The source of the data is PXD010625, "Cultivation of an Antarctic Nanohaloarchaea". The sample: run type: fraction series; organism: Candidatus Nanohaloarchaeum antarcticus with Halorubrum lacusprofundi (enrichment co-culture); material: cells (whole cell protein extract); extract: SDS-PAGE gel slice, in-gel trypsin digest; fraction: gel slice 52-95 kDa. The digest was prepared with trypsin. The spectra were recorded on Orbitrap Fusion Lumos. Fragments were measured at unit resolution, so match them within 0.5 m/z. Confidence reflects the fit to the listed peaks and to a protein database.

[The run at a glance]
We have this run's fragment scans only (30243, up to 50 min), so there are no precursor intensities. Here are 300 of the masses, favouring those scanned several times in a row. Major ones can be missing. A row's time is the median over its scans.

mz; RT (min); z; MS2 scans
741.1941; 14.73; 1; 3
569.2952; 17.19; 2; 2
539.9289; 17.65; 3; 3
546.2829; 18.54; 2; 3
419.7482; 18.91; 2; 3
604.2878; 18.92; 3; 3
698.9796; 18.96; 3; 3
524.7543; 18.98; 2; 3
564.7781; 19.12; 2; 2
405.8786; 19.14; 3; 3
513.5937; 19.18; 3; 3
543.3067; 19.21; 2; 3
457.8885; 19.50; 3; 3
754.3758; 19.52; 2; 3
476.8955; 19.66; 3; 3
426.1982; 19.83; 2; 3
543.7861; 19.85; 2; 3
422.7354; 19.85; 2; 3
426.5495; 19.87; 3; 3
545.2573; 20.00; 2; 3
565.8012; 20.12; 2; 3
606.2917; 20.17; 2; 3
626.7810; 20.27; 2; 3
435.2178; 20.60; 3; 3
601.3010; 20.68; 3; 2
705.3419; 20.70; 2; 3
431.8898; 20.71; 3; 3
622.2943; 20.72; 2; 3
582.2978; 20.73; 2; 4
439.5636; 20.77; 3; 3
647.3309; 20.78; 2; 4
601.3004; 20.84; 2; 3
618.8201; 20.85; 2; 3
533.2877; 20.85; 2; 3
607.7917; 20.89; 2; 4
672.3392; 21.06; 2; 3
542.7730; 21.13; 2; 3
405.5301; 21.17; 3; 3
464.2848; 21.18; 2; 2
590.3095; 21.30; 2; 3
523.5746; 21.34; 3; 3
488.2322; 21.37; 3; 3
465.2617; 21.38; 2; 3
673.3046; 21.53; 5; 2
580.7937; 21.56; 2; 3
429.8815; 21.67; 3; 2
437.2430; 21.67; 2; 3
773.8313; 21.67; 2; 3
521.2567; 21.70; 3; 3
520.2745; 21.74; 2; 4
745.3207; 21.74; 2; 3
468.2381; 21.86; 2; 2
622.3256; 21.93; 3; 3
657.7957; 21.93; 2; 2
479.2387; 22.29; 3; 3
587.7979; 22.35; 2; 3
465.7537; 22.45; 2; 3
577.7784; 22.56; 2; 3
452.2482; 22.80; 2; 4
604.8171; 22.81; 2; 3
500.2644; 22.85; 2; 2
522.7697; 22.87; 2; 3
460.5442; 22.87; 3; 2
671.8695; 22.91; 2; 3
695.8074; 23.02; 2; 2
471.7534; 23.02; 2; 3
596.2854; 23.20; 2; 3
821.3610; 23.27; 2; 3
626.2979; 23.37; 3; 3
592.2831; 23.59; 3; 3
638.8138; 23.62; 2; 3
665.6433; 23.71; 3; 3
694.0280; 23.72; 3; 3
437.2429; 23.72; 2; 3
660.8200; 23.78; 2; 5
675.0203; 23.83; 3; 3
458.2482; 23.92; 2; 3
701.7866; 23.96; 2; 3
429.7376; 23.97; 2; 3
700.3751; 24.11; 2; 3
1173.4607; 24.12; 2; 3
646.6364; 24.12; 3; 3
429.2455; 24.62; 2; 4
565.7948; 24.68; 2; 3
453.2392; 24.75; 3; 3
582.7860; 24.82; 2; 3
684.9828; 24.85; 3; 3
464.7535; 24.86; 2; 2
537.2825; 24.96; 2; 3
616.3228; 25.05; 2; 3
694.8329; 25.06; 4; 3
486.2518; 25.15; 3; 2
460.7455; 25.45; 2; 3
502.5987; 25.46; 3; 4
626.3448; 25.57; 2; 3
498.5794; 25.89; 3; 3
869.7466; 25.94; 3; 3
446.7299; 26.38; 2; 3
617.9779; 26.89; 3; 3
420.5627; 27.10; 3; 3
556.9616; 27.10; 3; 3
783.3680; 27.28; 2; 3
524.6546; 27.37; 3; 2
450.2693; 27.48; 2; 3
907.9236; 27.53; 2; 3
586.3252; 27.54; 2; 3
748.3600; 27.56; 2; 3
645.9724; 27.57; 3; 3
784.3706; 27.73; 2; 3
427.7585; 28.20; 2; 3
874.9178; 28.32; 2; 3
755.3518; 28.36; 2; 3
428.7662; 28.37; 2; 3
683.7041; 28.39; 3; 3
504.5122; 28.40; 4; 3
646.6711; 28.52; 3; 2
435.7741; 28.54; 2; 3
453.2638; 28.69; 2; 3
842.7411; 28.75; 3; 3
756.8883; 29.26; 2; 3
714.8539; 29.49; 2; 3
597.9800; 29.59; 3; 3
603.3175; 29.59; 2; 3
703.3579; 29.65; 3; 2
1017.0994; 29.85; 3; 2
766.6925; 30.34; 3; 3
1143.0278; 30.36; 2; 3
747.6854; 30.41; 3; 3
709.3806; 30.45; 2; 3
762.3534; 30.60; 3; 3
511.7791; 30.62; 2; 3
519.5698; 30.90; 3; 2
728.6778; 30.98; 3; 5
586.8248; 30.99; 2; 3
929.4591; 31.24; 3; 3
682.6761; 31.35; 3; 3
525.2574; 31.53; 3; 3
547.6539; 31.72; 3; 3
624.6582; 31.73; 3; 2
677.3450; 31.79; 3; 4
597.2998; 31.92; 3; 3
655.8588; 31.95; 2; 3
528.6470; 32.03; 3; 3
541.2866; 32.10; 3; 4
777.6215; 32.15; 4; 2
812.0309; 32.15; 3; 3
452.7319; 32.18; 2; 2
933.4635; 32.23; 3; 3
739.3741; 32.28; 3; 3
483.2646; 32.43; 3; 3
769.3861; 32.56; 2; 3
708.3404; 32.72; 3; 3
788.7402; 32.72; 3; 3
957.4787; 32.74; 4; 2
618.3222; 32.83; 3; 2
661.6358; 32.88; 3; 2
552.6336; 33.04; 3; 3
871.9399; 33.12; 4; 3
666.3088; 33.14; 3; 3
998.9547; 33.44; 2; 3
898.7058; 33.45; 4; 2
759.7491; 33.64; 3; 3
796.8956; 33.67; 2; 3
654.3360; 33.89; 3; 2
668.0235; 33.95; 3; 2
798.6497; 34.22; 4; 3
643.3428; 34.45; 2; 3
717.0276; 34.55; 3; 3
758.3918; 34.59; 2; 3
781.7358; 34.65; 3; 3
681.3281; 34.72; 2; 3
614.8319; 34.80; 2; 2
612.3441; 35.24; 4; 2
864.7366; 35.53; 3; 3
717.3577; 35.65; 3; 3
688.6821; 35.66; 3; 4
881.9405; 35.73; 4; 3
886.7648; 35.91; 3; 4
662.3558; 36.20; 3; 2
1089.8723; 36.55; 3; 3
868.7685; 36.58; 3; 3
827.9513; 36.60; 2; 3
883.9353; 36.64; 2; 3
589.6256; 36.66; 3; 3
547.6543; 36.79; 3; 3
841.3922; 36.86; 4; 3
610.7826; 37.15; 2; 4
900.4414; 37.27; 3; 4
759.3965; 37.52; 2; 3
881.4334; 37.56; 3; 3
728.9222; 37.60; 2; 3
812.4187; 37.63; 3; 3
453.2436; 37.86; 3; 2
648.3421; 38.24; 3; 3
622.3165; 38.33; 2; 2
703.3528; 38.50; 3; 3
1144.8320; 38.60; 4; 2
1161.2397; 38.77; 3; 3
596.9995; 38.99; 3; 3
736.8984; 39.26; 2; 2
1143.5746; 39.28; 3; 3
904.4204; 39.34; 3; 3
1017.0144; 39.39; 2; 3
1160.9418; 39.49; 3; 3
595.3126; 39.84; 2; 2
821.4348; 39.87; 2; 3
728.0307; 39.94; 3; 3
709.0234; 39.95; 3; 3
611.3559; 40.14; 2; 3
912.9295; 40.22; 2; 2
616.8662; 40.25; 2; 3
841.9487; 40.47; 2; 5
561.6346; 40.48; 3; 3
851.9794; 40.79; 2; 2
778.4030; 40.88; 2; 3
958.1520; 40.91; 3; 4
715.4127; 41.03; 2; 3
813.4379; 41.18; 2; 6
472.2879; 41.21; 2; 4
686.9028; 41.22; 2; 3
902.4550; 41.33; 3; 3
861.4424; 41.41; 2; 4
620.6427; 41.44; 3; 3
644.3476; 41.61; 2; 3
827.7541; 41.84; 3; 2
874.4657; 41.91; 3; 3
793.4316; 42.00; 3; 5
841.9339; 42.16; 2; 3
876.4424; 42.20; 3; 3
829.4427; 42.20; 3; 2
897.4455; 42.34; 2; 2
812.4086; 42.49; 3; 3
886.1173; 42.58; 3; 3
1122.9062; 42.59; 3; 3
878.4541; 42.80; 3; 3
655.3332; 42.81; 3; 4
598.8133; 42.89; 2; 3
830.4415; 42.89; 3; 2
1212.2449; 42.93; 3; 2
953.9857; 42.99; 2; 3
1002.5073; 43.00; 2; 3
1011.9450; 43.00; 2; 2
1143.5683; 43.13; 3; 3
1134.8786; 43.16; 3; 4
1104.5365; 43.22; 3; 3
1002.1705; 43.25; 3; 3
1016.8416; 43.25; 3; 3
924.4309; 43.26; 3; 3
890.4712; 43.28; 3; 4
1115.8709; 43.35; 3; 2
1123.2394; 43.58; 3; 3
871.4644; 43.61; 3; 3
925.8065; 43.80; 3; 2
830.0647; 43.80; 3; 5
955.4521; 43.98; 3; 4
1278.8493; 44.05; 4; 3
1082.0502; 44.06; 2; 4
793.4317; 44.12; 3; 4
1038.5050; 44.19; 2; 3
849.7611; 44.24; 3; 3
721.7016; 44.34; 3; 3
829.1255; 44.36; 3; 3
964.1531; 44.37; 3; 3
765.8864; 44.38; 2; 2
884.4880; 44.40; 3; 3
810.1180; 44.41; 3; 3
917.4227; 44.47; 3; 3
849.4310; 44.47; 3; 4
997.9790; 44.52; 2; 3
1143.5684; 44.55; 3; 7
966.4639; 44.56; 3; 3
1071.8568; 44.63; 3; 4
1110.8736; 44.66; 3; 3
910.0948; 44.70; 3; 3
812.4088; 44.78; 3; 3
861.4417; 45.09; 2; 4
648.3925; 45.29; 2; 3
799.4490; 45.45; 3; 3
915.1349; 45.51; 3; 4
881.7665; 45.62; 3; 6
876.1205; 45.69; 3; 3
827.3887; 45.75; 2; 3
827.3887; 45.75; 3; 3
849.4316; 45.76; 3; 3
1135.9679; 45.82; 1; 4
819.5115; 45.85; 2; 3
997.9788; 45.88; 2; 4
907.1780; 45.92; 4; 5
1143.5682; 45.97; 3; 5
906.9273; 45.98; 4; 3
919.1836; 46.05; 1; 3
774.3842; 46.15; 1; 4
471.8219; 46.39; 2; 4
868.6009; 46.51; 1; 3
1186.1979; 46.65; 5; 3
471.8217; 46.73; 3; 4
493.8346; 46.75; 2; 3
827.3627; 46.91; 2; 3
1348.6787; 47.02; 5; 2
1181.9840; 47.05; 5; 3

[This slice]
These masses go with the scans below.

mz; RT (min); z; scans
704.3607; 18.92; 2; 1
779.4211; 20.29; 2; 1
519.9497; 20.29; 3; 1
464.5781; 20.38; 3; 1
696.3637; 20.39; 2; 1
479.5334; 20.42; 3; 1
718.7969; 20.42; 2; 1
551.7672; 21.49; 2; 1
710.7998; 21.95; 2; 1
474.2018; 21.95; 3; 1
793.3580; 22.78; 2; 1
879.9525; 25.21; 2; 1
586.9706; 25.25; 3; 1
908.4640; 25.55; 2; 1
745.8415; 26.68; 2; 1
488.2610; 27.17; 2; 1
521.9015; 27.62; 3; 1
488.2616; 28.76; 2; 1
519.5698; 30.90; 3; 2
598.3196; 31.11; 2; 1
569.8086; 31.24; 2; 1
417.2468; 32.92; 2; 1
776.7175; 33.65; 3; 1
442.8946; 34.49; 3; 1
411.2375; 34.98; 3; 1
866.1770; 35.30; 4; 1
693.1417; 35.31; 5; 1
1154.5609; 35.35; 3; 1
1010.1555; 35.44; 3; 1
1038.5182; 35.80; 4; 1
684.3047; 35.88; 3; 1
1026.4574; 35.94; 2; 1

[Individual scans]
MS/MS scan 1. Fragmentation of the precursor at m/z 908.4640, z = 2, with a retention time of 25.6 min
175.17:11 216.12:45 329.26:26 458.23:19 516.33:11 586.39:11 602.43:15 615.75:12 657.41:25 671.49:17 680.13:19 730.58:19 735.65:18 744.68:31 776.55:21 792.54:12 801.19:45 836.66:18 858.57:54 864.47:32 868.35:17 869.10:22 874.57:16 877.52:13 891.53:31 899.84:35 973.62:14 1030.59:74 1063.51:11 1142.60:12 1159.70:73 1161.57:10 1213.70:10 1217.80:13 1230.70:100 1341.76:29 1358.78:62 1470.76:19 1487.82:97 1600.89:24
Fragment ions:
175.17 → y1 +R
602.43 → y5
730.58 → y6 +Q
858.57 → y7 +K
973.62 → y8 +D
1030.59 → y9 +G
1159.70 → y10 +E
1230.70 → y11 +A
615.75 → y11^2+
1358.78 → y12 +Q
680.13 → y12^2+
1487.82 → y13 +E
744.68 → y13^2+
1600.89 → y14 +I
801.19 → y14^2+
836.66 → y15^2+ +A
216.12 → b2 +(cam)-SA
329.26 → b3 +I
458.23 → b4 +E
586.39 → b5 +Q
657.41 → b6 +A
1142.60 → y10-NH3
1213.70 → y11-NH3
1341.76 → y12-NH3
1470.76 → y13-NH3
735.65 → y13-H2O^2+
899.84 → p-H2O^2+
Suggested sequence: (cam)-SAIEQAEGDKQSNIIR
Confidence in the match: fair, 65%

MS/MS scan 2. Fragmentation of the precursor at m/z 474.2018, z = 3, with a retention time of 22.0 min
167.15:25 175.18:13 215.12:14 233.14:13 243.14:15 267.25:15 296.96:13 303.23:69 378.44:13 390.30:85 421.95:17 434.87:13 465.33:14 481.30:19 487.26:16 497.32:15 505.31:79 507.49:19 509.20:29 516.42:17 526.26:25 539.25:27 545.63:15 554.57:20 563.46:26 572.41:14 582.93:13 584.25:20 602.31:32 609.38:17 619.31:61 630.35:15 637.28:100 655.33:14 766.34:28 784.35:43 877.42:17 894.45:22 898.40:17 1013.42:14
Fragment ions:
175.18 → y1 +R
303.23 → y3 +GA
390.30 → y4 +S
505.31 → y5 +D
619.31 → y6 +N
766.34 → y7 +F
894.45 → y8 +Q
655.33 → b5
487.26 → y5-H2O
602.31 → y6-NH3
877.42 → y8-NH3
243.14 → b2-H2O
509.20 → b4-H2O
784.35 → b6-H2O
898.40 → b7-H2O
233.14 → a2
516.42 → y9^2+ or b8^2+
637.28 → b5-H2O or y11-H2O^2+
Suggested sequence: EMEHQFNDSGAR
Confidence in the match: firm, 99%

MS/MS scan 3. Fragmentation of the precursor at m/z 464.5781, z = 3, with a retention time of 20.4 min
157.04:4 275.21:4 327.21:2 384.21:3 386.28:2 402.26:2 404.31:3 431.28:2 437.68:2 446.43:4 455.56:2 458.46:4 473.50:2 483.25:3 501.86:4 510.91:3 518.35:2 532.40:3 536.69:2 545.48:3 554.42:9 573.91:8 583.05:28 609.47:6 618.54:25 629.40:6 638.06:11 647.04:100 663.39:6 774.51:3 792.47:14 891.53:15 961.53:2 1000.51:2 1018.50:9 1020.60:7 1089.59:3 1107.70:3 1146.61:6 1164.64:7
Fragment ions:
275.21 → y2 +KK
404.31 → y3 +E
532.40 → y4 +K
663.39 → y5 +M
792.47 → y6 +E
891.53 → y7 +V
446.43 → y7^2+
1020.60 → y8 +E
510.91 → y8^2+
1107.70 → y9 +S
554.42 → y9^2+
1164.64 → y10 +G
583.05 → y10^2+
618.54 → y11^2+ +A
647.04 → y12^2+ +G
157.04 → b2 +VG
386.28 → y3-H2O
774.51 → y6-H2O
501.86 → y8-H2O^2+
545.48 → y9-H2O^2+
1146.61 → y10-H2O
573.91 → y10-H2O^2+
609.47 → y11-H2O^2+
638.06 → y12-H2O^2+
483.25 → b6-H2O
Suggested sequence: VGAGSEVEMKEKK
Confidence in the match: firm, 99%

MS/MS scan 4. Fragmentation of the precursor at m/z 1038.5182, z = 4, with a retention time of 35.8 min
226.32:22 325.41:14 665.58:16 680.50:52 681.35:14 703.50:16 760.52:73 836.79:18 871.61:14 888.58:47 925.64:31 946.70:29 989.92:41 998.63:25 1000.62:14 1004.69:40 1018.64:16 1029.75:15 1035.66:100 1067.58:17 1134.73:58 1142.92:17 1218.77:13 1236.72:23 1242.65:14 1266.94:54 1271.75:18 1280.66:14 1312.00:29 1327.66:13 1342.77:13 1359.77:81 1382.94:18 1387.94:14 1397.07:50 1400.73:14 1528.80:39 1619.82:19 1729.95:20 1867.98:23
Fragment ions:
703.50 → y7
760.52 → y8 +G
888.58 → y9 +Q
1035.66 → y10 +F
1134.73 → y11 +V
1359.77 → y13 +PQ
680.50 → y13^2+
1619.82 → y15 +PY
1142.92 → y21^2+
1067.58 → b9
1271.75 → b11 +GF
1400.73 → b12 +E
1528.80 → b14 +GA
1867.98 → b17 +PLE
1266.94 → b23^2+
1397.07 → b25^2+ +PY
1236.72 → b34^3+
1018.64 → y10-NH3
1342.77 → y13-NH3
1382.94 → b12-H2O
1387.94 → b25-H2O^2+
Suggested sequence: FYTIGKDIEGFEGAPLEPKPVQDPYPQVFQGGNSQAAR
Confidence in the match: good, 90%

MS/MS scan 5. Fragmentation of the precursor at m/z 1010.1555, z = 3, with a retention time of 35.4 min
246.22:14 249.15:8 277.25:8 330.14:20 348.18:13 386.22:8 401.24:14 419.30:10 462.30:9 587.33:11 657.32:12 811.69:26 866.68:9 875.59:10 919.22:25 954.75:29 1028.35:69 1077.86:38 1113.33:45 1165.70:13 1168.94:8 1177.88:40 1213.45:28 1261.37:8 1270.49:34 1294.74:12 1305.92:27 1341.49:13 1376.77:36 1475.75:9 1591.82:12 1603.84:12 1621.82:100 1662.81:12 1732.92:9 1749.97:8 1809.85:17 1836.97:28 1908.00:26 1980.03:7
Fragment ions:
246.22 → y2 +VK
462.30 → y4 +TD
1165.70 → y10
1294.74 → y11 +E
1621.82 → y14 +PTE
811.69 → y14^2+
1749.97 → y15 +Q
875.59 → y15^2+
1836.97 → y16 +S
919.22 → y16^2+
1908.00 → y17 +A
954.75 → y17^2+
1028.35 → y18^2+ +F
1077.86 → y19^2+ +V
1113.33 → y20^2+ +A
1177.88 → y21^2+ +E
1213.45 → y22^2+ +A
1270.49 → y23^2+ +N
1305.92 → y24^2+ +A
1341.49 → y25^2+ +A
1376.77 → y26^2+ +A
277.25 → b2 +EF
348.18 → b3 +A
419.30 → b4 +A
1603.84 → y14-H2O
1732.92 → y15-NH3
866.68 → y15-H2O^2+
1261.37 → y23-H2O^2+
330.14 → b3-H2O
401.24 → b4-H2O
587.33 → b6-NH3
657.32 → b7-H2O
249.15 → a2
Suggested sequence: EFAAANAEAVFASQPTEEGVREYVTDVK
Confidence in the match: firm, 99%

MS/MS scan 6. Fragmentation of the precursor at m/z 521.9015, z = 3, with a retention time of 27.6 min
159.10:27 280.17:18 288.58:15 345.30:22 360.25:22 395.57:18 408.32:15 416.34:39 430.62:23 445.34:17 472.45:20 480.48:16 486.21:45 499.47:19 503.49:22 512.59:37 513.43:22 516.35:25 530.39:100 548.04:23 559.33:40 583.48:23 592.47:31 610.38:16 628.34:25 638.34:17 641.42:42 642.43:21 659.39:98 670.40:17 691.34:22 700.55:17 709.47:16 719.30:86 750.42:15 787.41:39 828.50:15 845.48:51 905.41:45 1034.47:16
Fragment ions:
345.30 → y3 +LGR
416.34 → y4 +A
530.39 → y5 +N
659.39 → y6 +E
845.48 → y7 +W
503.49 → y8^2+ +C(cam)
445.34 → b3 +RC(cam)Q
559.33 → b4 +N
280.17 → b4^2+
719.30 → b5 +C(cam)
360.25 → b5^2+
905.41 → b6 +W
1034.47 → b7 +E
610.38 → b9^2+ +NA
828.50 → y7-NH3
691.34 → a5
516.35 → p-H2O^3+
Suggested sequence: RC(cam)QNC(cam)WENALGR
Confidence in the match: firm, 99%

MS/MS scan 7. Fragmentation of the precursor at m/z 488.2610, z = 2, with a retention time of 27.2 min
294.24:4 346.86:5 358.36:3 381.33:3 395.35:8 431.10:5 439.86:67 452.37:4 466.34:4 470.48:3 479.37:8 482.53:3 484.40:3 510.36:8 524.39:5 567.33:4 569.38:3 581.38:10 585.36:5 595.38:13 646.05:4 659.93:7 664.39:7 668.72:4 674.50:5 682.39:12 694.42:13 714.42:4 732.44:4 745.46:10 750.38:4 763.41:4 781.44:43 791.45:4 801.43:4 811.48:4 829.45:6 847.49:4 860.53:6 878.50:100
Fragment ions:
294.24 → y2 +FK
395.35 → y3 +T
524.39 → y4 +E
595.38 → y5 +A
694.42 → y6 +V
781.44 → y7 +S
878.50 → y8 +P
439.86 → y8^2+
381.33 → b4
452.37 → b5 +A
581.38 → b6 +E
682.39 → b7 +T
829.45 → b8 +F
763.41 → y7-H2O
860.53 → y8-H2O
664.39 → b7-H2O
811.48 → b8-H2O
801.43 → a8
479.37 → p-H2O^2+
Suggested sequence: PPSVAETFK
Confidence in the match: firm, 99%

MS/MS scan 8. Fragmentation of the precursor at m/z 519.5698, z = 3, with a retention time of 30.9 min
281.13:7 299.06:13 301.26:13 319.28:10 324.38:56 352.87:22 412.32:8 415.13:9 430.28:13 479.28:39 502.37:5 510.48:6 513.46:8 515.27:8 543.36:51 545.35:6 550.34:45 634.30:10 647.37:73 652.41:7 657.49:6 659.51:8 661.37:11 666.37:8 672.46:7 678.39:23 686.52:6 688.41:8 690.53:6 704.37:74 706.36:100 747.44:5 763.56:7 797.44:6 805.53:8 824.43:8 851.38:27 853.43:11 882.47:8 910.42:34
Fragment ions:
319.28 → y3 +SGR
479.28 → y4 +C(cam)
550.34 → y5 +A
647.37 → y6 +P
324.38 → y6^2+
704.37 → y7 +G
352.87 → y7^2+
851.38 → y8 +F
430.28 → b3 +HYE
543.36 → b4 +L
706.36 → b5 +Y
853.43 → b6 +F
910.42 → b7 +G
412.32 → b3-H2O
688.41 → b5-H2O
678.39 → a5
301.26 → b2 or y3-H2O
Suggested sequence: HYELYFGPAC(cam)SGR
Confidence in the match: firm, 99%

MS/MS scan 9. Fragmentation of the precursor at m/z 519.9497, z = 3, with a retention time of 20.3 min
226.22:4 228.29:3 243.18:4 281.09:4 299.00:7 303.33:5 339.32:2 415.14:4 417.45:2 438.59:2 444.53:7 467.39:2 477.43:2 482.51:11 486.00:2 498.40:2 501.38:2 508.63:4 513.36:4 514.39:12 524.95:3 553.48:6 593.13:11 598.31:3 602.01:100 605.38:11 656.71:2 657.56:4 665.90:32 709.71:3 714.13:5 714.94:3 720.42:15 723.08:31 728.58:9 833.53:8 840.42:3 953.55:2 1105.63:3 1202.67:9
Fragment ions:
605.38 → y5
720.42 → y6 +D
833.53 → y7 +L
524.95 → y9^2+ +SQ
1105.63 → y10 +G
553.48 → y10^2+
1202.67 → y11 +P
602.01 → y11^2+
665.90 → y12^2+ +K
723.08 → y13^2+ +N
482.51 → y13^3+
228.29 → b2 +IN
953.55 → b9
593.13 → y11-H2O^2+
514.39 → p-H2O^3+
Suggested sequence: INKPGSQLDSSQKR
Confidence in the match: firm, 99%

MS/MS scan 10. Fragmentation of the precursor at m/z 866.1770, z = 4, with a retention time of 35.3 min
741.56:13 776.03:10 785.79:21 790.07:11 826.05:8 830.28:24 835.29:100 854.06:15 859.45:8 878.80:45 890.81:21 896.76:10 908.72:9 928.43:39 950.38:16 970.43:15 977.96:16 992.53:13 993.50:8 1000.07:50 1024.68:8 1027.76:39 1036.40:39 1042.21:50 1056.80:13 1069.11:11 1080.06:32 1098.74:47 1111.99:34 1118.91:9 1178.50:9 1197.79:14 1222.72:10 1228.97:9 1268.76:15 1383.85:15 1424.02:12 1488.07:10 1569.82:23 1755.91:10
Fragment ions:
1027.76 → y9
1098.74 → y10 +A
1197.79 → y11 +V
1268.76 → y12 +A
1383.85 → y13 +D
1569.82 → y15 +GE
835.29 → y16^2+ +V
1755.91 → y17 +S
878.80 → y17^2+
928.43 → y18^2+ +V
977.96 → y19^2+ +V
1056.80 → y21^2+ +GT
1178.50 → y23^2+ +DK
1228.97 → y24^2+ +T
970.43 → y27^3+ +WEH
1042.21 → y29^3+ +QS
1222.72 → b11
854.06 → b16^2+
896.76 → b26^3+
1488.07 → b29^2+ +VMG
992.53 → b29^3+
826.05 → y16-H2O^2+
859.45 → y25-H2O^3+
785.79 → y15^2+ or y23^3+
1111.99 → y31^3+ or y22-H2O^2+
Suggested sequence: GAPLQSWEHTDKGTVVSVGEDAVAHDVMGMPIK
Confidence in the match: firm, 99%

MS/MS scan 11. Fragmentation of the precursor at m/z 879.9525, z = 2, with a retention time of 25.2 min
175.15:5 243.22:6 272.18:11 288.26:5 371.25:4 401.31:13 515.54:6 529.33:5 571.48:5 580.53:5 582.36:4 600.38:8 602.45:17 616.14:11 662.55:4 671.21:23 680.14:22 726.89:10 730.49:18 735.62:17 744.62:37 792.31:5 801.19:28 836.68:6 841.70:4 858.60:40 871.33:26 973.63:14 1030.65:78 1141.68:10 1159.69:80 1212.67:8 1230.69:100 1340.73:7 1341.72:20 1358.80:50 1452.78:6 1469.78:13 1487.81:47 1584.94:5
Fragment ions:
175.15 → y1 +R
288.26 → y2 +I
515.54 → y4 +NI
602.45 → y5 +S
730.49 → y6 +Q
858.60 → y7 +K
973.63 → y8 +D
1030.65 → y9 +G
1159.69 → y10 +E
580.53 → y10^2+
1230.69 → y11 +A
616.14 → y11^2+
1358.80 → y12 +Q
1487.81 → y13 +E
744.62 → y13^2+
801.19 → y14^2+ +I
836.68 → y15^2+ +A
272.18 → b3 +SAI
529.33 → b5 +EQ
600.38 → b6 +A
1584.94 → b15
841.70 → y7-NH3
1141.68 → y10-H2O
571.48 → y10-H2O^2+
1212.67 → y11-H2O
1469.78 → y13-H2O
735.62 → y13-H2O^2+
582.36 → b6-H2O
401.31 → b4 or y3
680.14 → y12^2+ or b13^2+
1341.72 → y12-NH3 or b13-NH3
871.33 → p-H2O^2+
Suggested sequence: SAIEQAEGDKQSNIIR
Confidence in the match: firm, 99%

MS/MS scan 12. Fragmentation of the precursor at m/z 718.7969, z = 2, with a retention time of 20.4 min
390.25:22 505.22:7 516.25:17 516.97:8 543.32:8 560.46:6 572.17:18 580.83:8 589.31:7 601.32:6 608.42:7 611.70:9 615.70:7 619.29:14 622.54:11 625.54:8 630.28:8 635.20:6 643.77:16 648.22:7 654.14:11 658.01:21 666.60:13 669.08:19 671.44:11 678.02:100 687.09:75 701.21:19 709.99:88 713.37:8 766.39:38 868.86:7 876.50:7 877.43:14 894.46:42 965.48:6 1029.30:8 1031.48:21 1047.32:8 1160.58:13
Compared with scan 2, this peptide measures about 16.00 Da heavier. Shared peaks include scan 2's y4, y5, y6, y7 and y8. Moved by the same mass: that scan's b5 to 671.44.
Fragment ions:
390.25 → y4
505.22 → y5 +D
619.29 → y6 +N
766.39 → y7 +F
894.46 → y8 +Q
1031.48 → y9 +H
516.25 → y9^2+
1160.58 → y10 +E
580.83 → y10^2+
543.32 → b4
671.44 → b5 +Q
1047.32 → b8 +FND
601.32 → y6-H2O
876.50 → y8-H2O
877.43 → y8-NH3
654.14 → b5-NH3 or y11^2+
709.99 → p-H2O^2+
Suggested sequence: EM(ox)EHQFNDSGAR
Confidence in the match: firm, 99%

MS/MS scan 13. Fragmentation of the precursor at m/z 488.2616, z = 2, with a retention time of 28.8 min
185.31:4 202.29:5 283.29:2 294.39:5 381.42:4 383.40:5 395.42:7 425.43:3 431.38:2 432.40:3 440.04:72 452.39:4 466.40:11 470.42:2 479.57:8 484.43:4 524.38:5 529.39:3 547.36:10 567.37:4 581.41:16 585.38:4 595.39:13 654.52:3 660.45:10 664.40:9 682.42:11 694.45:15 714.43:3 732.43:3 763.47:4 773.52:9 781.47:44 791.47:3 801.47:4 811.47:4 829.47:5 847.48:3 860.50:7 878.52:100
The same precursor as scan 7, but 2 min later. Shared peaks include that scan's y2, y3, y4, y5, y6, y7, y8 and y8^2+.
Fragment ions:
294.39 → y2 +FK
395.42 → y3 +T
524.38 → y4 +E
595.39 → y5 +A
694.45 → y6 +V
781.47 → y7 +S
878.52 → y8 +P
440.04 → y8^2+
381.42 → b4
452.39 → b5 +A
581.41 → b6 +E
682.42 → b7 +T
829.47 → b8 +F
763.47 → y7-H2O
860.50 → y8-H2O
664.40 → b7-H2O
811.47 → b8-H2O
654.52 → a7
801.47 → a8
479.57 → p-H2O^2+
Suggested sequence: PPSVAETFK
Confidence in the match: firm, 99%

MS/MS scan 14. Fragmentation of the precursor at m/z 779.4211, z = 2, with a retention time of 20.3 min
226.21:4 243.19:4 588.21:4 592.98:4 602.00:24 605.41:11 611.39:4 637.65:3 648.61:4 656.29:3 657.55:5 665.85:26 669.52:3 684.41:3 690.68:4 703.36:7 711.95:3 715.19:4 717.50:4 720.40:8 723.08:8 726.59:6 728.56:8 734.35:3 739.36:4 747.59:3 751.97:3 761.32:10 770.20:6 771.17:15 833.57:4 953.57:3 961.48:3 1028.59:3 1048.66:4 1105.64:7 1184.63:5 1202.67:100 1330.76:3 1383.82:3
The same neutral mass as scan 9, in a different charge state and at about the same time. The peaks in common include that scan's y5, y6, y7, y10, y11, y11^2+, y12^2+ and y13^2+.
Fragment ions:
605.41 → y5
720.40 → y6 +D
833.57 → y7 +L
961.48 → y8 +Q
1048.66 → y9 +S
1105.64 → y10 +G
1202.67 → y11 +P
602.00 → y11^2+
1330.76 → y12 +K
665.85 → y12^2+
723.08 → y13^2+ +N
953.57 → b9
1383.82 → b13
703.36 → y6-NH3
1184.63 → y11-H2O
Suggested sequence: INKPGSQLDSSQKR
Confidence in the match: firm, 99%

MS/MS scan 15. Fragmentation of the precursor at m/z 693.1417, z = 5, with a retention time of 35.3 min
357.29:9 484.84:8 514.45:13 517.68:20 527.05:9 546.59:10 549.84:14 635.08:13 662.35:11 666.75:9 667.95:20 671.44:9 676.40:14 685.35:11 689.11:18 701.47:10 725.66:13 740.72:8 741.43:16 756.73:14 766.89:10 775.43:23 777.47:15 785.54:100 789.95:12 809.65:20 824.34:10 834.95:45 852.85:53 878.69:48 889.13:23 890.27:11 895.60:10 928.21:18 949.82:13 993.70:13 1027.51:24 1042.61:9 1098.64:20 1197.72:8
Same neutral mass as scan 10, at another charge and at about the same time. Recurring here: scan 10's y9, y10, y11, y16^2+, y17^2+ and y18^2+.
Fragment ions:
357.29 → y3 +PIK
676.40 → y6 +MGM
775.43 → y7 +V
1027.51 → y9 +HD
514.45 → y9^2+
1098.64 → y10 +A
549.84 → y10^2+
1197.72 → y11 +V
635.08 → y12^2+ +A
785.54 → y15^2+ +GED
834.95 → y16^2+ +V
878.69 → y17^2+ +S
928.21 → y18^2+ +V
Suggested sequence: GAPLQSWEHTDKGTVVSVGEDAVAHDVMGMPIK
Confidence in the match: good, 90%

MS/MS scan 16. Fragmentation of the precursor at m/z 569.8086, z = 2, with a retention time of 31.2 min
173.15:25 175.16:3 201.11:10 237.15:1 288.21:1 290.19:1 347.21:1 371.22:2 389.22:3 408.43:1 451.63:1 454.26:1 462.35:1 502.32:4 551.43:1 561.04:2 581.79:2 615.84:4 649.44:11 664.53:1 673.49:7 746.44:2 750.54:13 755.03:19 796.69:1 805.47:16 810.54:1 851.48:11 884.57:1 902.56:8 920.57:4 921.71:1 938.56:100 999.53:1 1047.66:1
Fragment ions:
175.16 → y1 +R
290.19 → y2 +D
502.32 → y4 +LV
649.44 → y5 +F
851.48 → y7 +TT
938.56 → y8 +S
201.11 → b2 +TV
288.21 → b3 +S
920.57 → y8-H2O
173.15 → a2
750.54 → y6 or b7
561.04 → p-H2O^2+
921.71 → y8-H2O 13C
Suggested sequence: TVSTTFLVDR
Confidence in the match: firm, 99%

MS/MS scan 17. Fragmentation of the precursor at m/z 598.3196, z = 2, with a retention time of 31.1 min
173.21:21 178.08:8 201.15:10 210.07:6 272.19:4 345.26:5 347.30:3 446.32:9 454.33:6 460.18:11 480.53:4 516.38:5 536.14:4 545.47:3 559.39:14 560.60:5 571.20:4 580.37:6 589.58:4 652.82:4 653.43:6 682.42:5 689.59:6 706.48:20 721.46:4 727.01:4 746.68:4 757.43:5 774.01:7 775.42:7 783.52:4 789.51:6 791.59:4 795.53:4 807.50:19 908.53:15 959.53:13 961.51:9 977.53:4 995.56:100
Relative to scan 16, this peptide measures about 57.02 Da heavier. Recurring here: scan 16's b2. Shifted by that mass: that scan's y2 to 347.30, y4 to 559.39, y5 to 706.48, y7 to 908.53, y8 to 995.56.
Fragment ions:
347.30 → y2 +D(cam)R
446.32 → y3 +V
559.39 → y4 +L
706.48 → y5 +F
807.50 → y6 +T
908.53 → y7 +T
995.56 → y8 +S
201.15 → b2 +TV
789.51 → y6-H2O
977.53 → y8-H2O
173.21 → a2
Suggested sequence: TVSTTFLVD(cam)R
Confidence in the match: fair, 70%

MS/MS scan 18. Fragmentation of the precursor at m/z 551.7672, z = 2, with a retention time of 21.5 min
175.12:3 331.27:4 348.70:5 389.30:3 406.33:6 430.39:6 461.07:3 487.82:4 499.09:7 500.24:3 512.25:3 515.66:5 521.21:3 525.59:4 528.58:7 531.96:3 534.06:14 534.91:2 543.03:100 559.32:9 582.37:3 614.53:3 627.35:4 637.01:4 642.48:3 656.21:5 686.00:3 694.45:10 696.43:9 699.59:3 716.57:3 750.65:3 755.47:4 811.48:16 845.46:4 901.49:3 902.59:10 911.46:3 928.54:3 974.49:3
Fragment ions:
175.12 → y1 +R
331.27 → y3 +GV
430.39 → y4 +V
559.32 → y5 +E
696.43 → y6 +H
348.70 → y6^2+
811.48 → y7 +D
974.49 → y8 +Y
487.82 → y8^2+
928.54 → b8
389.30 → b3-H2O
656.21 → b5-NH3
911.46 → b8-NH3
543.03 → p-H2O^2+
Suggested sequence: QYDHEVGVR
Confidence in the match: firm, 99%

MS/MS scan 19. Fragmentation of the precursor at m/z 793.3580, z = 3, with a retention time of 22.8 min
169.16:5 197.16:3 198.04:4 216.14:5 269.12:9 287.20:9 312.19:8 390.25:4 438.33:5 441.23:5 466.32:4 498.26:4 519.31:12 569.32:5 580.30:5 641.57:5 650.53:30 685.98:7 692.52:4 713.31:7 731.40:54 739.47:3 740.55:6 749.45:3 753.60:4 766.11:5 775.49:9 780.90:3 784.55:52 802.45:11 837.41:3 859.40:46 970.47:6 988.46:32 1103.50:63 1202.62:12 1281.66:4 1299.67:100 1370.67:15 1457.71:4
Fragment ions: no ion series assigned
Suggested sequence: unassigned

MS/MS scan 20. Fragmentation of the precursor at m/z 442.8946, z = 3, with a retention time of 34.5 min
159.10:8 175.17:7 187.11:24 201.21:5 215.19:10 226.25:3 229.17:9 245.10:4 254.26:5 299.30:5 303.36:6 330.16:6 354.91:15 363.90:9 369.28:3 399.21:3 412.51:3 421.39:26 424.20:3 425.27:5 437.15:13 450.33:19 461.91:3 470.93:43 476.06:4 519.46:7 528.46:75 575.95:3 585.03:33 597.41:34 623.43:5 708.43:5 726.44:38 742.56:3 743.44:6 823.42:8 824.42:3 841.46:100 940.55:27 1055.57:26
Fragment ions:
175.17 → y1 +R
303.36 → y2 +K
450.33 → y3 +F
597.41 → y4 +F
299.30 → y4^2+
726.44 → y5 +E
363.90 → y5^2+
841.46 → y6 +D
421.39 → y6^2+
940.55 → y7 +V
470.93 → y7^2+
1055.57 → y8 +D
528.46 → y8^2+
585.03 → y9^2+ +L
159.10 → b2 +GT
708.43 → y5-H2O
354.91 → y5-H2O^2+
823.42 → y6-H2O
461.91 → y7-H2O^2+
519.46 → y8-H2O^2+
575.95 → y9-H2O^2+
254.26 → b3-H2O
369.28 → b4-H2O
437.15 → p-H2O^3+
Suggested sequence: GTLDVDEFFKR
Confidence in the match: firm, 99%

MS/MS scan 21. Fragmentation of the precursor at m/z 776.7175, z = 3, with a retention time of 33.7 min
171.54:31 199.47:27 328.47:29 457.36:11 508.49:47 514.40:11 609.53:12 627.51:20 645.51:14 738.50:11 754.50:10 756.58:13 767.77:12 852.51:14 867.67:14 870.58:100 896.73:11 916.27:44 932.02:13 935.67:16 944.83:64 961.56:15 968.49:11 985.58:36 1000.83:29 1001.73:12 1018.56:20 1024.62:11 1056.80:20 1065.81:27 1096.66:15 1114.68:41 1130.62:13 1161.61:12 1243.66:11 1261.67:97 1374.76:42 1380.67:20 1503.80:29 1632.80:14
Fragment ions:
508.49 → y4
645.51 → y5 +H
870.58 → y7 +PQ
985.58 → y8 +D
1114.68 → y9 +E
1261.67 → y10 +F
1374.76 → y11 +I
1503.80 → y12 +E
1632.80 → y13 +E
867.67 → y14^2+ +T
916.27 → y15^2+ +P
944.83 → y16^2+ +G
1065.81 → y18^2+ +EI
627.51 → y5-H2O
756.58 → y6-NH3
852.51 → y7-H2O
968.49 → y8-NH3
1096.66 → y9-H2O
1243.66 → y10-H2O
935.67 → y16-H2O^2+
1056.80 → y18-H2O^2+
Suggested sequence: VVEIGPTEEIFEDPQHPYTK
Confidence in the match: firm, 99%

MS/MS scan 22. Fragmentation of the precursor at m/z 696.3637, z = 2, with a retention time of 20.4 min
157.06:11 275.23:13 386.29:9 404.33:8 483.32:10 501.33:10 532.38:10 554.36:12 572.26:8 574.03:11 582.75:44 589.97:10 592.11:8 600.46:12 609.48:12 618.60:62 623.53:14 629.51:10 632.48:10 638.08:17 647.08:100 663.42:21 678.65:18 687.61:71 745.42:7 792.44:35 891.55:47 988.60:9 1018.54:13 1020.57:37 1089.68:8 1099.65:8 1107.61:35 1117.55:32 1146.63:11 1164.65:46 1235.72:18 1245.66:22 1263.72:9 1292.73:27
The same neutral mass as scan 3, in a different charge state and at about the same time. Recurring here: scan 3's y7, y8, y9, y9^2+, y10, y10^2+, y11^2+ and y12^2+.
Fragment ions:
275.23 → y2 +KK
404.33 → y3 +E
532.38 → y4 +K
663.42 → y5 +M
792.44 → y6 +E
891.55 → y7 +V
1020.57 → y8 +E
1107.61 → y9 +S
554.36 → y9^2+
1164.65 → y10 +G
582.75 → y10^2+
1235.72 → y11 +A
618.60 → y11^2+
1292.73 → y12 +G
647.08 → y12^2+
157.06 → b2 +VG
501.33 → b6
600.46 → b7 +V
988.60 → b10 +EMK
1117.55 → b11 +E
1245.66 → b12 +K
623.53 → b12^2+
386.29 → y3-H2O
1089.68 → y9-H2O
1146.63 → y10-H2O
574.03 → y10-H2O^2+
609.48 → y11-H2O^2+
638.08 → y12-H2O^2+
483.32 → b6-H2O
687.61 → p-H2O^2+
Suggested sequence: VGAGSEVEMKEKK
Confidence in the match: firm, 99%

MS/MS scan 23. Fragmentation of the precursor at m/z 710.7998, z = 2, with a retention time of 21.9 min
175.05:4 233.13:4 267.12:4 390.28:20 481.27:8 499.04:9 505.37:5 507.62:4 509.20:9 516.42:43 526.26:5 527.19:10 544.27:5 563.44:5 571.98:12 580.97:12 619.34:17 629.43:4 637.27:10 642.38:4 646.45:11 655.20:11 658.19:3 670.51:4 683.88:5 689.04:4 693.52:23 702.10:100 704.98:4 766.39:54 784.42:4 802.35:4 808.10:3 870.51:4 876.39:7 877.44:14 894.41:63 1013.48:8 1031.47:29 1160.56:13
The same neutral mass as scan 2, in a different charge state and at about the same time. Shared peaks include scan 2's b5, y1, y4, y5, y6, y7 and y8.
Fragment ions:
175.05 → y1 +R
390.28 → y4 +SGA
505.37 → y5 +D
619.34 → y6 +N
766.39 → y7 +F
894.41 → y8 +Q
1160.56 → y10 +EH
580.97 → y10^2+
646.45 → y11^2+ +M
527.19 → b4
655.20 → b5 +Q
802.35 → b6 +F
876.39 → y8-H2O
877.44 → y8-NH3
571.98 → y10-H2O^2+
509.20 → b4-H2O
637.27 → b5-H2O
784.42 → b6-H2O
233.13 → a2
516.42 → y9^2+ or b8^2+
1031.47 → y9 or b8
702.10 → p-H2O^2+
Suggested sequence: EMEHQFNDSGAR
Confidence in the match: firm, 99%

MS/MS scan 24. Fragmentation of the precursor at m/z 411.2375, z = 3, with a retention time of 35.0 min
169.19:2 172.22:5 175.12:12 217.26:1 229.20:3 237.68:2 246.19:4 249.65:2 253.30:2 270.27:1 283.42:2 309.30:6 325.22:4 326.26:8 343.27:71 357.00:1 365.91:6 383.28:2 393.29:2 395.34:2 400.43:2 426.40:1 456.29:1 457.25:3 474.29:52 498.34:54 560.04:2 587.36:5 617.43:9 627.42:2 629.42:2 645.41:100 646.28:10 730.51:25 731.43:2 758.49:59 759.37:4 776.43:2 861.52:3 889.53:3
Fragment ions:
175.12 → y1 +R
246.19 → y2 +A
343.27 → y3 +P
172.22 → y3^2+
474.29 → y4 +M
587.36 → y5 +I
383.28 → b3 +IRL
498.34 → b4 +D
645.41 → b5 +F
758.49 → b6 +I
889.53 → b7 +M
229.20 → y2-NH3
325.22 → y3-H2O
326.26 → y3-NH3
457.25 → y4-NH3
617.43 → a5
730.51 → a6
646.28 → b5 13C
759.37 → b6 13C
Suggested sequence: IRLDFIMPAR
Confidence in the match: firm, 99%

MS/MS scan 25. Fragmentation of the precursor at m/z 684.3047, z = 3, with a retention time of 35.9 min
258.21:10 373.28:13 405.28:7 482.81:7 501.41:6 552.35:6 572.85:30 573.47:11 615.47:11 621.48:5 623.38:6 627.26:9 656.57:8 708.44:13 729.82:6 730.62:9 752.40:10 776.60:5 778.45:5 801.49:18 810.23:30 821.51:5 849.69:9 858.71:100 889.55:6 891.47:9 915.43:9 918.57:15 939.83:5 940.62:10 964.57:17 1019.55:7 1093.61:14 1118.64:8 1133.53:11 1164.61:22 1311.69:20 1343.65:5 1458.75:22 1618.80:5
Fragment ions:
373.28 → y3 +PEK
501.41 → y4 +K
615.47 → y5 +N
801.49 → y6 +W
964.57 → y7 +Y
482.81 → y7^2+
1093.61 → y8 +E
1164.61 → y9 +A
1311.69 → y10 +F
656.57 → y10^2+
1458.75 → y11 +F
729.82 → y11^2+
1618.80 → y12 +C(cam)
810.23 → y12^2+
858.71 → y13^2+ +P
572.85 → y13^3+
939.83 → y14^2+ +Y
627.26 → y14^3+
258.21 → y2-H2O
849.69 → y13-H2O^2+
405.28 → a4
Suggested sequence: GDYPC(cam)FFAEYWNKPEK
Confidence in the match: firm, 99%

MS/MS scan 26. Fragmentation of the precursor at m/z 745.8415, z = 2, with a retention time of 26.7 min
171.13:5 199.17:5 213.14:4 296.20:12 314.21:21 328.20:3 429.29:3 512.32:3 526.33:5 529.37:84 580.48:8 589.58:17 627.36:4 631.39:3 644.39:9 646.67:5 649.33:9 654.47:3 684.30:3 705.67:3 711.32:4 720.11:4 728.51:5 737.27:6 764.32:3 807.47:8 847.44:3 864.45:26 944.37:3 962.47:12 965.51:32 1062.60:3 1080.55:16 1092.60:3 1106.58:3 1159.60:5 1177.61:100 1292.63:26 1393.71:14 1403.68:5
Fragment ions:
529.37 → y5
644.39 → y6 +D
807.47 → y7 +Y
864.45 → y8 +G
965.51 → y9 +T
1080.55 → y10 +D
1177.61 → y11 +P
589.58 → y11^2+
1292.63 → y12 +D
1393.71 → y13 +T
199.17 → b2 +PT
314.21 → b3 +D
526.33 → b5 +PD
684.30 → b7 +TG
962.47 → b9 +YD
328.20 → y3-NH3
512.32 → y5-NH3
1062.60 → y10-H2O
1159.60 → y11-H2O
580.48 → y11-H2O^2+
296.20 → b3-H2O
944.37 → b9-H2O
171.13 → a2
Suggested sequence: PTDPDTGYDPSLGR
Confidence in the match: firm, 99%

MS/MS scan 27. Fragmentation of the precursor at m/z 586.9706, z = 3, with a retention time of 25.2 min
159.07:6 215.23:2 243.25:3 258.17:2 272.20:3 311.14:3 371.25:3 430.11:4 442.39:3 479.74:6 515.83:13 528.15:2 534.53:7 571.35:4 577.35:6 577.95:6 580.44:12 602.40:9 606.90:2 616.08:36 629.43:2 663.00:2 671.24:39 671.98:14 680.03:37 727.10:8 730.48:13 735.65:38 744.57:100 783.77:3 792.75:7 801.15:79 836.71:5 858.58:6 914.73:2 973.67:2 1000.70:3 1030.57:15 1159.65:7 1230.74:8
Same neutral mass as scan 11, at another charge and at about the same time. Shared peaks include scan 11's y9, y10, y10^2+, y11, y11^2+, y13^2+, y14^2+ and y15^2+.
Fragment ions:
258.17 → y4^2+
602.40 → y5 +S
730.48 → y6 +Q
858.58 → y7 +K
973.67 → y8 +D
1030.57 → y9 +G
1159.65 → y10 +E
580.44 → y10^2+
1230.74 → y11 +A
616.08 → y11^2+
744.57 → y13^2+ +EQ
801.15 → y14^2+ +I
836.71 → y15^2+ +A
159.07 → b2 +SA
272.20 → b3 +I
606.90 → y11-H2O^2+
442.39 → b9-H2O^2+
680.03 → y12^2+ or b13^2+
Suggested sequence: SAIEQAEGDKQSNIIR
Confidence in the match: firm, 99%

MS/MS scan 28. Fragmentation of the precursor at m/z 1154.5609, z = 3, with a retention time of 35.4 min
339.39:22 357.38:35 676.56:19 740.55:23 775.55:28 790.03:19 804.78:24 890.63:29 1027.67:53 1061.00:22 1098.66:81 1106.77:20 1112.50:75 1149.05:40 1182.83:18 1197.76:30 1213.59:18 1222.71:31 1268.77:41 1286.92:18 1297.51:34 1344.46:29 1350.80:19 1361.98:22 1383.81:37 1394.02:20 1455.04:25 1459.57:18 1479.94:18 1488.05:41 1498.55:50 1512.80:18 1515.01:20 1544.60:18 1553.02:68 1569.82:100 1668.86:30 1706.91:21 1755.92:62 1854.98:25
Same neutral mass as scan 15, at another charge and at about the same time. Shared peaks include that scan's y3, y6, y7, y9, y10 and y11.
Fragment ions:
357.38 → y3 +PIK
676.56 → y6 +MGM
775.55 → y7 +V
890.63 → y8 +D
1027.67 → y9 +H
1098.66 → y10 +A
1197.76 → y11 +V
1268.77 → y12 +A
1383.81 → y13 +D
1512.80 → y14 +E
1569.82 → y15 +G
1668.86 → y16 +V
1755.92 → y17 +S
1854.98 → y18 +V
1297.51 → y25^2+
1361.98 → y26^2+ +E
1455.04 → y27^2+ +W
1498.55 → y28^2+ +S
740.55 → b7
1222.71 → b11
1350.80 → b12 +K
804.78 → b15^2+ +GTV
1706.91 → b16 +V
1182.83 → b23^2+
1286.92 → b25^2+ +AH
1344.46 → b26^2+ +D
1394.02 → b27^2+ +V
1459.57 → b28^2+ +M
1488.05 → b29^2+ +G
1544.60 → b30-H2O^2+
339.39 → b4 or y3-H2O
1149.05 → p-H2O^3+
Suggested sequence: GAPLQSWEHTDKGTVVSVGEDAVAHDVMGMPIK
Confidence in the match: firm, 99%

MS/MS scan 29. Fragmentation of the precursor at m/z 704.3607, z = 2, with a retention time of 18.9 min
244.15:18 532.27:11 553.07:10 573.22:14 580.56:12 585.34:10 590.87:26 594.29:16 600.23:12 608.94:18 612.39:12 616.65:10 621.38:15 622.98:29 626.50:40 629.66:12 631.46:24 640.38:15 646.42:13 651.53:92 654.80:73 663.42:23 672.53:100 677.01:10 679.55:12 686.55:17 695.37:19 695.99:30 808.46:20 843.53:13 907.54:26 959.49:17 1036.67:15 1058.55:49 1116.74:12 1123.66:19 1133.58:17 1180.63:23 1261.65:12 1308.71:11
Against scan 22, this peptide measures about 15.99 Da heavier. Recurring here: that scan's b7 and y4. Moved by the same mass, divided by the ion's charge: scan 22's b11 to 1133.58, b12 to 1261.65, b12^2+ to 631.46, y5 to 679.55, y6 to 808.46.
Fragment ions:
532.27 → y4
679.55 → y5 +M(ox)
808.46 → y6 +E
907.54 → y7 +V
1036.67 → y8 +E
1123.66 → y9 +S
1180.63 → y10 +G
590.87 → y10^2+
626.50 → y11^2+ +A
1308.71 → y12 +G
654.80 → y12^2+
600.23 → b7
1133.58 → b11
1261.65 → b12 +K
631.46 → b12^2+
695.37 → p-H2O^2+
Suggested sequence: VGAGSEVEM(ox)KEKK
Confidence in the match: firm, 99%

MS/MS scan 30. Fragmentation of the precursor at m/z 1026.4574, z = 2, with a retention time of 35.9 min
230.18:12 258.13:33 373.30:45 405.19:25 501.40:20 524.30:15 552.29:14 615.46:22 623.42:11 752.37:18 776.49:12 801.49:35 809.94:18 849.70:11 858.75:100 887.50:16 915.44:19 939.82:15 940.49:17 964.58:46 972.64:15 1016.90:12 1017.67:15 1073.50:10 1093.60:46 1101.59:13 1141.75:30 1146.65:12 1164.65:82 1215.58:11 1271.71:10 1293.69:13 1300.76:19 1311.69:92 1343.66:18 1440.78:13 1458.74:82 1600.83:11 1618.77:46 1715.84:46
Fragment ions:
373.30 → y3 +PEK
501.40 → y4 +K
615.46 → y5 +N
801.49 → y6 +W
964.58 → y7 +Y
1093.60 → y8 +E
1164.65 → y9 +A
1311.69 → y10 +F
1458.74 → y11 +F
1618.77 → y12 +C(cam)
809.94 → y12^2+
1715.84 → y13 +P
858.75 → y13^2+
887.50 → b7
1146.65 → y9-H2O
1293.69 → y10-H2O
1440.78 → y11-H2O
1600.83 → y12-H2O
849.70 → y13-H2O^2+
405.19 → a4
1016.90 → p-H2O^2+
Suggested sequence: GDYPC(cam)FFAEYWNKPEK as its M+1 isotope
Confidence in the match: firm, 99%

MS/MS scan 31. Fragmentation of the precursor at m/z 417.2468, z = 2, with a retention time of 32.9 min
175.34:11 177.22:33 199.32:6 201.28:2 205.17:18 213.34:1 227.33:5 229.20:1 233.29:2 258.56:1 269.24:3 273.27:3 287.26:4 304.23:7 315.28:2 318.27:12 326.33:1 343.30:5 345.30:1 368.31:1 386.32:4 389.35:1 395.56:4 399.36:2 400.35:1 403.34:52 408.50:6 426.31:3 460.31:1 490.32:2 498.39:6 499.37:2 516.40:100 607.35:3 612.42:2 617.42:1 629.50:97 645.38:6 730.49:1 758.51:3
Fragment ions:
175.34 → y1 +R
304.23 → y2 +E
403.34 → y3 +V
516.40 → y4 +L
629.50 → y5 +L
205.17 → b2 +GF
318.27 → b3 +L
287.26 → y2-NH3
386.32 → y3-NH3
498.39 → y4-H2O
612.42 → y5-NH3
758.51 → y6-H2O
177.22 → a2
408.50 → p-H2O^2+
Suggested sequence: GFLLVER
Confidence in the match: firm, 99%

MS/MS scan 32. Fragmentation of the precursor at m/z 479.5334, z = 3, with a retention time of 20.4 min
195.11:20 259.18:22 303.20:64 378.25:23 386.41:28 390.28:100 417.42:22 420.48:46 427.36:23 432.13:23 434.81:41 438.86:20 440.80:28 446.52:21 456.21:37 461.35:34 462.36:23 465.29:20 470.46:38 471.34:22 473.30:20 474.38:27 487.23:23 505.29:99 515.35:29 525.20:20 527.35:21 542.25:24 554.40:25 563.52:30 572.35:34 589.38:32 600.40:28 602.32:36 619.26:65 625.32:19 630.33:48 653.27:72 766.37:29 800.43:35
Same neutral mass as scan 12, in a different charge state and at about the same time. The peaks in common include that scan's y4, y5, y6 and y7.
Fragment ions:
303.20 → y3 +GAR
390.28 → y4 +S
505.29 → y5 +D
619.26 → y6 +N
766.37 → y7 +F
487.23 → y5-H2O
438.86 → y8-H2O^2+
259.18 → b2-H2O
525.20 → b4-H2O
653.27 → b5-H2O
515.35 → b8-H2O^2+
378.25 → a3
Suggested sequence: EM(ox)EHQFNDSGAR
Confidence in the match: good, 90%

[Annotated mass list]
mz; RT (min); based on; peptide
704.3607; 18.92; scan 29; VGAGSEVEM(ox)KEKK
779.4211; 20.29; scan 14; INKPGSQLDSSQKR
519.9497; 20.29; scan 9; INKPGSQLDSSQKR
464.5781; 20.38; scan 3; VGAGSEVEMKEKK
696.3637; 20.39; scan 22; VGAGSEVEMKEKK
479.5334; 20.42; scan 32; EM(ox)EHQFNDSGAR
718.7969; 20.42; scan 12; EM(ox)EHQFNDSGAR
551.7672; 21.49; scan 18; QYDHEVGVR
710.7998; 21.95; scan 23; EMEHQFNDSGAR
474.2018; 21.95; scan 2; EMEHQFNDSGAR
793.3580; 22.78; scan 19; unlabelled
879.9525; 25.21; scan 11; SAIEQAEGDKQSNIIR
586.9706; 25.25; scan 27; SAIEQAEGDKQSNIIR
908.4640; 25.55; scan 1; (cam)-SAIEQAEGDKQSNIIR (uncertain)
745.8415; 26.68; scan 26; PTDPDTGYDPSLGR
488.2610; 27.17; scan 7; PPSVAETFK
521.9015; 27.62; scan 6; RC(cam)QNC(cam)WENALGR
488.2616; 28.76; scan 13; PPSVAETFK
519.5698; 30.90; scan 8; HYELYFGPAC(cam)SGR
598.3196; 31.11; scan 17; TVSTTFLVD(cam)R (uncertain)
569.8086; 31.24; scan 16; TVSTTFLVDR
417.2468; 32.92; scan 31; GFLLVER
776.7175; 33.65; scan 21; VVEIGPTEEIFEDPQHPYTK
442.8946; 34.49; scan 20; GTLDVDEFFKR
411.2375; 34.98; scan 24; IRLDFIMPAR
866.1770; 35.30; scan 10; GAPLQSWEHTDKGTVVSVGEDAVAHDVMGMPIK
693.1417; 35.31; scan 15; GAPLQSWEHTDKGTVVSVGEDAVAHDVMGMPIK
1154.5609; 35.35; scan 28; GAPLQSWEHTDKGTVVSVGEDAVAHDVMGMPIK
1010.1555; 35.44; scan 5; EFAAANAEAVFASQPTEEGVREYVTDVK
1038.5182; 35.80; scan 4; FYTIGKDIEGFEGAPLEPKPVQDPYPQVFQGGNSQAAR
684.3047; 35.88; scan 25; GDYPC(cam)FFAEYWNKPEK
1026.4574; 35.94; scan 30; GDYPC(cam)FFAEYWNKPEK as its M+1 isotope